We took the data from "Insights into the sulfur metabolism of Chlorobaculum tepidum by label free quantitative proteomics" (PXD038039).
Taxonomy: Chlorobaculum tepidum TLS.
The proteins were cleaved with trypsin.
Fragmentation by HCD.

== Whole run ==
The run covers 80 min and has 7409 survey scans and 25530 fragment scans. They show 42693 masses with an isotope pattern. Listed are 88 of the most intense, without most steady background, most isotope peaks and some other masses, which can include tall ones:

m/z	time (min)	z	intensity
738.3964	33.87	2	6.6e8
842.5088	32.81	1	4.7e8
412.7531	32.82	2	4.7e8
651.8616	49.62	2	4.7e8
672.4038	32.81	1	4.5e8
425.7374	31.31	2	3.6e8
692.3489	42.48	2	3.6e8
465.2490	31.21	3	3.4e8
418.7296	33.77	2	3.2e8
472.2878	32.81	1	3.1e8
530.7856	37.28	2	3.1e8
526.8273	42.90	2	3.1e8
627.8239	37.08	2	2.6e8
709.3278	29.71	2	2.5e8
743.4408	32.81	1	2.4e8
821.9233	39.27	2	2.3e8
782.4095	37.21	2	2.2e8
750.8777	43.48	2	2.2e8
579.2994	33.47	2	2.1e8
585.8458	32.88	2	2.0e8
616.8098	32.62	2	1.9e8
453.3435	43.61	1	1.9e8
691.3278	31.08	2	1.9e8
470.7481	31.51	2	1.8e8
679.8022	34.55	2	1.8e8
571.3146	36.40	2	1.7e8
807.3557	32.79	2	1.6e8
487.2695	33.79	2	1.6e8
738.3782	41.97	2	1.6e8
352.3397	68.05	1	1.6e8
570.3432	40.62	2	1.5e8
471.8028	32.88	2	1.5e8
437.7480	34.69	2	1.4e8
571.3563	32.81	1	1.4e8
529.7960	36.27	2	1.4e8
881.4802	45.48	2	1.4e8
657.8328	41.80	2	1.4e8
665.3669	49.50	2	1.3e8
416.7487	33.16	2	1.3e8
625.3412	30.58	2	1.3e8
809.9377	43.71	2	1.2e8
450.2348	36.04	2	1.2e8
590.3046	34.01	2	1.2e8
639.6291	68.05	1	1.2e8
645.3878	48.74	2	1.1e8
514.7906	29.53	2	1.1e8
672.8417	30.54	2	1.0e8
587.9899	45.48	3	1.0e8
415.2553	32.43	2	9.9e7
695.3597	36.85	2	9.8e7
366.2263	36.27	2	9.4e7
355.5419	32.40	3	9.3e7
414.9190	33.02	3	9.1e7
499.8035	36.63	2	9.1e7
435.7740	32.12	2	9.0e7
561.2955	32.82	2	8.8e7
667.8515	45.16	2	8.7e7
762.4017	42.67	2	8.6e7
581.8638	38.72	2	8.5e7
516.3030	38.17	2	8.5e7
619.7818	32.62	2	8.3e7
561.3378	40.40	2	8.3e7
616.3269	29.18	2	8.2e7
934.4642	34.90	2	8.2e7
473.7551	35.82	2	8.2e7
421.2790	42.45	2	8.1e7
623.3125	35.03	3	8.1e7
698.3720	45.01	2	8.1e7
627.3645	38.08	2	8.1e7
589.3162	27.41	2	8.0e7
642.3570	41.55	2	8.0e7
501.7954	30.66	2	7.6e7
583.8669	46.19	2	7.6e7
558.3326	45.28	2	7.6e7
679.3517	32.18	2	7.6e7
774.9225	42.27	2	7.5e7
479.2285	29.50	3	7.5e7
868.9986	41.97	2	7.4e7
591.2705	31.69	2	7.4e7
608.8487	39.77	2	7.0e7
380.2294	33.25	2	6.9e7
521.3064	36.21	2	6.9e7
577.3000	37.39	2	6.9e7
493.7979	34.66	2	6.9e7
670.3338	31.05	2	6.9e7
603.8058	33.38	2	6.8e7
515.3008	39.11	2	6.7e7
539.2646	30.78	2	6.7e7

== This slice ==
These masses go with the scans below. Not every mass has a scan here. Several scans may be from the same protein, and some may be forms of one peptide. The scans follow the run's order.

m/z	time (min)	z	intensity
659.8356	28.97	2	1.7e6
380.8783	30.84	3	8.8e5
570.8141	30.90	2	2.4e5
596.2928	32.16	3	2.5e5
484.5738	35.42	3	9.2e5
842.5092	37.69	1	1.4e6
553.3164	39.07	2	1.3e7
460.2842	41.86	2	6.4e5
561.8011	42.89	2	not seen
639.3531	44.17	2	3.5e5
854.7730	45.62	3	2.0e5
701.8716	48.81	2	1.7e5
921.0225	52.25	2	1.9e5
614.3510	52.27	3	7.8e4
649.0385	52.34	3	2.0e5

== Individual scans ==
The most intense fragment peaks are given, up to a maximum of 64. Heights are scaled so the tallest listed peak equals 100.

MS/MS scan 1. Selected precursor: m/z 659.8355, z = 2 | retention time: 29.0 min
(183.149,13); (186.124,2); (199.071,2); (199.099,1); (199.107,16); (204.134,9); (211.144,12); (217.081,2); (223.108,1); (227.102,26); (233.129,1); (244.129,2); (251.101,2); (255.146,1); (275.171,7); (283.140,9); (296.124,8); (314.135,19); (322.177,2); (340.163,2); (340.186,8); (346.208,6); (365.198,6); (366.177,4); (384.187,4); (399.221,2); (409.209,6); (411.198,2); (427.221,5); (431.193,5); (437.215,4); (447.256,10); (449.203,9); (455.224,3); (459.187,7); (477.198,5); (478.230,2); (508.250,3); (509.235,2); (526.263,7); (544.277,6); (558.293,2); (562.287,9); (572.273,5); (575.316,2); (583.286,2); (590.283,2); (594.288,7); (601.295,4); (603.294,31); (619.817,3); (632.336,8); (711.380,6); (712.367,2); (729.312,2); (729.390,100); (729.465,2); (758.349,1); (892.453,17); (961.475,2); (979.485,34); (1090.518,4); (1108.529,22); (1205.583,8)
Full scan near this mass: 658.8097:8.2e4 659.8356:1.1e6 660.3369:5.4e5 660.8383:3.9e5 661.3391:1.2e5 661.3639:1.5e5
ID: LPESYPGQTAAGK [99%]
Protein: Multidrug resistance protein, FusA/NodT family (CT1286, Q8KCX1)
Annotation: 204.134 y2; 275.171 y3; 346.208 y4; 447.256 y5; 575.316 y6; 632.336 y7; 729.390 y8; 365.198 y8++; 892.453 y9; 979.485 y10; 1108.529 y11; 1205.583 y12; 603.294 y12++; 211.144 b2; 340.186 b3; 427.221 b4; 590.283 b5; 186.124 y2-H2O; 558.293 y6-NH3; 711.380 y8-H2O; 712.367 y8-NH3; 961.475 y10-H2O; 1090.518 y11-H2O; 594.288 y12-H2O++; 322.177 b3-H2O; 409.209 b4-H2O; 572.273 b5-H2O; 183.149 a2; 399.221 a4; 562.287 a5; 199.071 int(ES-H2O); 199.107 int(PE-CO); 217.081 int(ES); 223.108 int(SY-CO); 227.102 int(PE); 244.129 int(TAA); 251.101 int(SY); 283.140 int(PGQ); 296.124 int(PES-H2O); 314.135 int(PES); 384.187 int(PGQT); 455.224 int(PGQTA); 477.198 int(PESY); 526.263 int(PGQTAA)

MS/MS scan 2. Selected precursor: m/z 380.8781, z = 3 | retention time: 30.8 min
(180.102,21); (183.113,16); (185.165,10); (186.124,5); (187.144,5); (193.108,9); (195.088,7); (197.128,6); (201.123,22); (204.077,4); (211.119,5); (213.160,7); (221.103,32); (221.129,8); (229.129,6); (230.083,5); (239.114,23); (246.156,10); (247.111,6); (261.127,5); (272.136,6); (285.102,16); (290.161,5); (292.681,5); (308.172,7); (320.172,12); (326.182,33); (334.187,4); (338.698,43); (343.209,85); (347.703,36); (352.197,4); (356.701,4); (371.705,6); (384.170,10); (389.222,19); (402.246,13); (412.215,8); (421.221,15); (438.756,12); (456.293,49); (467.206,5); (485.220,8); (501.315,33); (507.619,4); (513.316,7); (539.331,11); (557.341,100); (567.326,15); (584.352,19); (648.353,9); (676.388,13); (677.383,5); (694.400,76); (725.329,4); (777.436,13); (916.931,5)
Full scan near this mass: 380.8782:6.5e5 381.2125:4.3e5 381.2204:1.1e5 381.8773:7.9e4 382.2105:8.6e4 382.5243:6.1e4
ID: SLVM[+15.9949]HTLPAR [99%]
Protein: DUF2023 domain-containing protein (CT1735, Q8KBQ0)
Annotation: 246.156 y2; 343.209 y3; 456.293 y4; 557.341 y5; 694.400 y6; 347.703 y6++; 421.221 y7++; 201.123 b2; 229.129 y2-NH3; 326.182 y3-NH3; 539.331 y5-H2O; 676.388 y6-H2O; 338.698 y6-H2O++; 777.436 y7-CH4SO; 389.222 y7-CH4SO++; 412.215 y7-H2O++; 183.113 b2-H2O; 185.165 int(LV-CO); 211.119 int(HT-CO); 213.160 int(LV); 221.103 int(HT-H2O); 239.114 int(HT); 247.111 int(VM[+15.9949]); 285.102 int(M[+15.9949]H); 334.187 int(HTL-H2O); 352.197 int(HTL); 384.170 int(VM[+15.9949]H); 485.220 int(VM[+15.9949]HT)

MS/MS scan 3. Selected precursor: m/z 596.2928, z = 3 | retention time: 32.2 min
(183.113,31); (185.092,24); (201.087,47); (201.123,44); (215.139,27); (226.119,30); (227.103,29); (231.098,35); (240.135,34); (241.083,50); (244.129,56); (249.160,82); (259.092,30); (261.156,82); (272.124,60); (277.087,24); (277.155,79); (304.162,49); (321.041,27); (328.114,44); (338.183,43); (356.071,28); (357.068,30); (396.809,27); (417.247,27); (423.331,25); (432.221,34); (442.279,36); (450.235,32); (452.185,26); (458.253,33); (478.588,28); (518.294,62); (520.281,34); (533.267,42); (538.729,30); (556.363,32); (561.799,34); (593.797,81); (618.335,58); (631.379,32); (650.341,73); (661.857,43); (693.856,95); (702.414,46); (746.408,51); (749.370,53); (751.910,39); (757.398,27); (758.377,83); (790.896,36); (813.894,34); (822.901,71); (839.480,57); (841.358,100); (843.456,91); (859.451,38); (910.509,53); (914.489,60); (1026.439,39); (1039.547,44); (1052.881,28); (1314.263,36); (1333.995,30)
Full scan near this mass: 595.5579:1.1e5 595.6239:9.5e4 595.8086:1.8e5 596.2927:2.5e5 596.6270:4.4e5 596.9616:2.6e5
ID: AAEESLM[+15.9949]EAHALTGVNK [99%]
Protein: Multidrug resistance protein, FusA/NodT family (CT1286, Q8KCX1)
Annotation: 261.156 y2; 417.247 y4; 518.294 y5; 631.379 y6; 702.414 y7; 839.480 y8; 910.509 y9; 1039.547 y10; 520.281 y10++; 593.797 y11++; 650.341 y12++; 693.856 y13++; 758.377 y14++; 822.901 y15++; 272.124 b3; 561.799 y11-CH4SO++; 661.857 y13-CH4SO++; 749.370 y14-H2O++; 790.896 y15-CH4SO++; 813.894 y15-H2O++; 244.129 a3

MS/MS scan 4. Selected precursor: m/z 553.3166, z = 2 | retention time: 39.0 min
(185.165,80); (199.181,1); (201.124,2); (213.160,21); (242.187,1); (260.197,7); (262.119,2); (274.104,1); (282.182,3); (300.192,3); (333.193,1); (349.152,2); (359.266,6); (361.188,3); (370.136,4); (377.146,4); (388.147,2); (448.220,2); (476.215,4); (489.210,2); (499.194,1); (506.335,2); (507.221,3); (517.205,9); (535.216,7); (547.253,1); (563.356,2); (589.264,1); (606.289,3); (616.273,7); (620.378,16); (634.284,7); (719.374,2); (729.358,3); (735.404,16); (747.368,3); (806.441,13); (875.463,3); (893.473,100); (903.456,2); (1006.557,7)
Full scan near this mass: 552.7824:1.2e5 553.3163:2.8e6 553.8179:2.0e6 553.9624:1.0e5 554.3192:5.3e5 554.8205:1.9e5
ID: VISADGGFVLK [99%]
Protein: Putative regulatory protein FmdB zinc ribbon domain-containing protein (CT2097, Q8KAQ9)
Annotation: 260.197 y2; 359.266 y3; 506.335 y4; 563.356 y5; 282.182 y5++; 620.378 y6; 735.404 y7; 806.441 y8; 893.473 y9; 1006.557 y10; 213.160 b2; 300.192 b3; 747.368 b8; 242.187 y2-H2O; 875.463 y9-H2O; 729.358 b8-H2O; 185.165 a2; 719.374 a8; 201.124 int(IS); 262.119 int(GGF); 274.104 int(SAD); 361.188 int(GGFV); 377.146 int(DGGF)

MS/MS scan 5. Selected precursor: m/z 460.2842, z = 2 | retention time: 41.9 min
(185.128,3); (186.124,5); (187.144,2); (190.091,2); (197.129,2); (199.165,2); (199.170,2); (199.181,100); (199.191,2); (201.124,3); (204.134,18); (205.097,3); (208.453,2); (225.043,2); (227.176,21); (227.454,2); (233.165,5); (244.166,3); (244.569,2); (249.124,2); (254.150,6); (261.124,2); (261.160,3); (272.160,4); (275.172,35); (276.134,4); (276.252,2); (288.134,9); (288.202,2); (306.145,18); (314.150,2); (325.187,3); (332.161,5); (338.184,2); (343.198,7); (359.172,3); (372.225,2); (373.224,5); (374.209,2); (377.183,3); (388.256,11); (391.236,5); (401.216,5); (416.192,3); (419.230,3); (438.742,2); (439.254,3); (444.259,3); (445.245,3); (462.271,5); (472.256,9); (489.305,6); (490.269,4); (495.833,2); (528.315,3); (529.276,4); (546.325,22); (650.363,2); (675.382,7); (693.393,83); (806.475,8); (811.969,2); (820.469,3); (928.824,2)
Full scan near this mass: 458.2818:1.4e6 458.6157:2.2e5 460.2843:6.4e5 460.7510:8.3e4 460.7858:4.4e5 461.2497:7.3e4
ID: LIFGTLAGK [99%]
Protein: Purine nucleoside phosphorylase (deoD, Q8KBH2)
Annotation: 204.134 y2; 275.172 y3; 388.256 y4; 489.305 y5; 546.325 y6; 693.393 y7; 806.475 y8; 227.176 b2; 186.124 y2-H2O; 528.315 y6-H2O; 675.382 y7-H2O; 199.181 a2; 185.128 int(LA); 205.097 int(FG); 233.165 int(IF-CO); 254.150 int(GTL-H2O); 261.160 int(IF); 272.160 int(GTL); 288.134 int(FGT-H2O); 306.145 int(FGT); 343.198 int(GTLA); 419.230 int(IFGT)

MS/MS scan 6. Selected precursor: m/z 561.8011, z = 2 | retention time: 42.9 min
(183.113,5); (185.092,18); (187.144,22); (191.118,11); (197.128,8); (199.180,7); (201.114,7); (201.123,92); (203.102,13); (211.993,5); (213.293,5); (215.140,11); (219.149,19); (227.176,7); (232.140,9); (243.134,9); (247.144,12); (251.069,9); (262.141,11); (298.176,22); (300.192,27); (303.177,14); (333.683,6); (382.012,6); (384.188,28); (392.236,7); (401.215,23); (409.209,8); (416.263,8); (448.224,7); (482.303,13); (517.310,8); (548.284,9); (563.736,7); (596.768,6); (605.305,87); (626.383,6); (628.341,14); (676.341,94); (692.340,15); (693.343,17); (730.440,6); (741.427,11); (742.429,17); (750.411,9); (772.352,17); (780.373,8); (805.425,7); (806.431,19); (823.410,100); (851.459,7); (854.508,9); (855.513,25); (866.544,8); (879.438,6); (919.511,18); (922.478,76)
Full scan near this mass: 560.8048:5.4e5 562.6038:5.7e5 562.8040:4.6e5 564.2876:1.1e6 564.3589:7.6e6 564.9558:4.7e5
ID: SIVFAGFPER [99%]
Protein: DUF4905 domain-containing protein (CT1636, Q8KBZ4)
Annotation: 401.215 y3; 548.284 y4; 605.305 y5; 676.341 y6; 823.410 y7; 922.478 y8; 201.123 b2; 300.192 b3; 384.188 y3-NH3; 183.113 b2-H2O; 219.149 int(VF-CO); 247.144 int(VF)

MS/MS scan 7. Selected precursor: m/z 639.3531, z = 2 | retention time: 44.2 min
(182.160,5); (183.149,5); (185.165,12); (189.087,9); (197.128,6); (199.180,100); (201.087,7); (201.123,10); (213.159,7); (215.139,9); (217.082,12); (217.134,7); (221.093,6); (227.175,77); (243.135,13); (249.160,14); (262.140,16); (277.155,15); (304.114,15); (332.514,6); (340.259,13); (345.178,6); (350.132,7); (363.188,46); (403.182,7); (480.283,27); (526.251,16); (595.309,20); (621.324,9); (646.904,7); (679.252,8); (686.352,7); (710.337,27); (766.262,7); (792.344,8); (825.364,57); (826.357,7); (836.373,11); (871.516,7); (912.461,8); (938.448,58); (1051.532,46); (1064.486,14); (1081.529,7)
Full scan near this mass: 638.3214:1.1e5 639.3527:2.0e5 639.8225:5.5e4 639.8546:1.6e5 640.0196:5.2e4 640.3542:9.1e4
ID: LLVEVEEFATK [25%]
Protein: RecBCD enzyme subunit RecC (recC, Q8KDI2), if the peptide is right
Annotation: 595.309 y5; 1051.532 y9; 227.175 b2; 199.180 a2

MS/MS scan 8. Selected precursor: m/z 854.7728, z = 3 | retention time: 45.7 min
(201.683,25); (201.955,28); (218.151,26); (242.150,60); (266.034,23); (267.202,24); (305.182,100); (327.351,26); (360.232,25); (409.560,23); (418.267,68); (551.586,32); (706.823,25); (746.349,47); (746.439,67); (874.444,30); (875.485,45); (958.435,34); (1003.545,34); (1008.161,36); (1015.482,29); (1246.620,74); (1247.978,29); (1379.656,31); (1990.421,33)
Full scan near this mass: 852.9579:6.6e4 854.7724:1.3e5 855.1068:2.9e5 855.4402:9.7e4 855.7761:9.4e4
ID: LQFDAGNVTSLAVDQQESQLLSAK [90%]
Protein: Multidrug resistance protein, FusA/NodT family (CT1286, Q8KCX1)
Annotation: 218.151 y2; 305.182 y3; 418.267 y4; 746.439 y7; 875.485 y8; 1003.545 y9; 1246.620 y11; 242.150 b2; 746.349 b7; 1015.482 b10-H2O

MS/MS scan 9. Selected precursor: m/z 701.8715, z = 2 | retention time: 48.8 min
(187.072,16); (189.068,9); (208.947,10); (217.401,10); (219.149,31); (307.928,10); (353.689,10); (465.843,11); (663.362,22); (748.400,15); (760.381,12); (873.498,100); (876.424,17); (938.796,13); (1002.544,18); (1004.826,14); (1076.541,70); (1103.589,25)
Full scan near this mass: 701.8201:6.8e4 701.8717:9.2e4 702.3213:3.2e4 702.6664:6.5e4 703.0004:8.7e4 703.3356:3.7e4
ID: EGITEPLPFFPR [90%]
Protein: RecBCD enzyme subunit RecC (recC, Q8KDI2)
Annotation: 663.362 y5; 873.498 y7; 1002.544 y8; 1103.589 y9; 187.072 b2

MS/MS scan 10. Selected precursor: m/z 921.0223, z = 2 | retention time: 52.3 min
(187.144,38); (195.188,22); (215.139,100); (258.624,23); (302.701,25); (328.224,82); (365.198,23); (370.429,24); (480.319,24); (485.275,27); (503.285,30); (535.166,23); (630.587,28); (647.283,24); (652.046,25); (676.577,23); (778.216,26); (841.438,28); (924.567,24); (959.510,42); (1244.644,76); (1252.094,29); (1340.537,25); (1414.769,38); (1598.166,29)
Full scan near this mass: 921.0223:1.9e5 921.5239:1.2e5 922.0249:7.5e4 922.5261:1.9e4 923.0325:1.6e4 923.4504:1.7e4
ID: TLLVAVGEVSNALAQVEK [90%]
Protein: Multidrug resistance protein, FusA/NodT family (CT1286, Q8KCX1)
Annotation: 503.285 y4; 959.510 y9; 1244.644 y12; 1414.769 y14; 215.139 b2; 328.224 b3; 485.275 y4-H2O; 480.319 b5-H2O; 187.144 a2

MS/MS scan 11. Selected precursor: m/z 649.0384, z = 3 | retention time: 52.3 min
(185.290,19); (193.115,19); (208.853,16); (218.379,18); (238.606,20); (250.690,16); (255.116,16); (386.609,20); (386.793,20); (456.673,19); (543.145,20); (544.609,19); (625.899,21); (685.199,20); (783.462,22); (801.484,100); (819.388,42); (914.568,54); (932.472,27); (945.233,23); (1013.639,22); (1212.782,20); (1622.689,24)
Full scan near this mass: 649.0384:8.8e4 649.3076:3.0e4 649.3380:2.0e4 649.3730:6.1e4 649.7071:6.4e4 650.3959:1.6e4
ID: TTAEYPVGIVLGTGLGGLVK [60%]
Protein: Purine nucleoside phosphorylase (deoD, Q8KBH2), if the peptide is right
Annotation: 801.484 y9; 914.568 y10; 1013.639 y11; 819.388 b8; 932.472 b9

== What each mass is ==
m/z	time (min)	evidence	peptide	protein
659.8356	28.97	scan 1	LPESYPGQTAAGK	Multidrug resistance protein, FusA/NodT family (Q8KCX1)
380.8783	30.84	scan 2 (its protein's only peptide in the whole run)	SLVM[+15.9949]HTLPAR	DUF2023 domain-containing protein (Q8KBQ0) (rests on one peptide)
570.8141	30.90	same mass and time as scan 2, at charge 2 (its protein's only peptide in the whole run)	SLVM[+15.9949]HTLPAR	DUF2023 domain-containing protein (Q8KBQ0) (rests on one peptide)
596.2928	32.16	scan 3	AAEESLM[+15.9949]EAHALTGVNK	Multidrug resistance protein, FusA/NodT family (Q8KCX1)
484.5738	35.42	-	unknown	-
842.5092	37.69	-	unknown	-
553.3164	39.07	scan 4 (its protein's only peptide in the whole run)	VISADGGFVLK	Putative regulatory protein FmdB zinc ribbon domain-containing protein (Q8KAQ9) (rests on one peptide)
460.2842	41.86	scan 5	LIFGTLAGK	deoD
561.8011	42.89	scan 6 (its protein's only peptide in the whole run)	SIVFAGFPER	DUF4905 domain-containing protein (Q8KBZ4) (rests on one peptide)
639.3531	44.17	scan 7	LLVEVEEFATK (only a guess)	recC, if the peptide is right
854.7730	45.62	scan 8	LQFDAGNVTSLAVDQQESQLLSAK	Multidrug resistance protein, FusA/NodT family (Q8KCX1)
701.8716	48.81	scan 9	EGITEPLPFFPR	recC
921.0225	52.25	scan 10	TLLVAVGEVSNALAQVEK	Multidrug resistance protein, FusA/NodT family (Q8KCX1)
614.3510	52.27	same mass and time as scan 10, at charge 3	TLLVAVGEVSNALAQVEK	Multidrug resistance protein, FusA/NodT family (Q8KCX1)
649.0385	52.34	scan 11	TTAEYPVGIVLGTGLGGLVK (uncertain)	deoD, if the peptide is right

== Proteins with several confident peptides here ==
- Scans 1, 3, 8 and 10: 4 peptides of Multidrug resistance protein, FusA/NodT family (CT1286, Q8KCX1). These scans cover residues 41-53, 215-238, 299-315 and 384-401 of its 475 residues.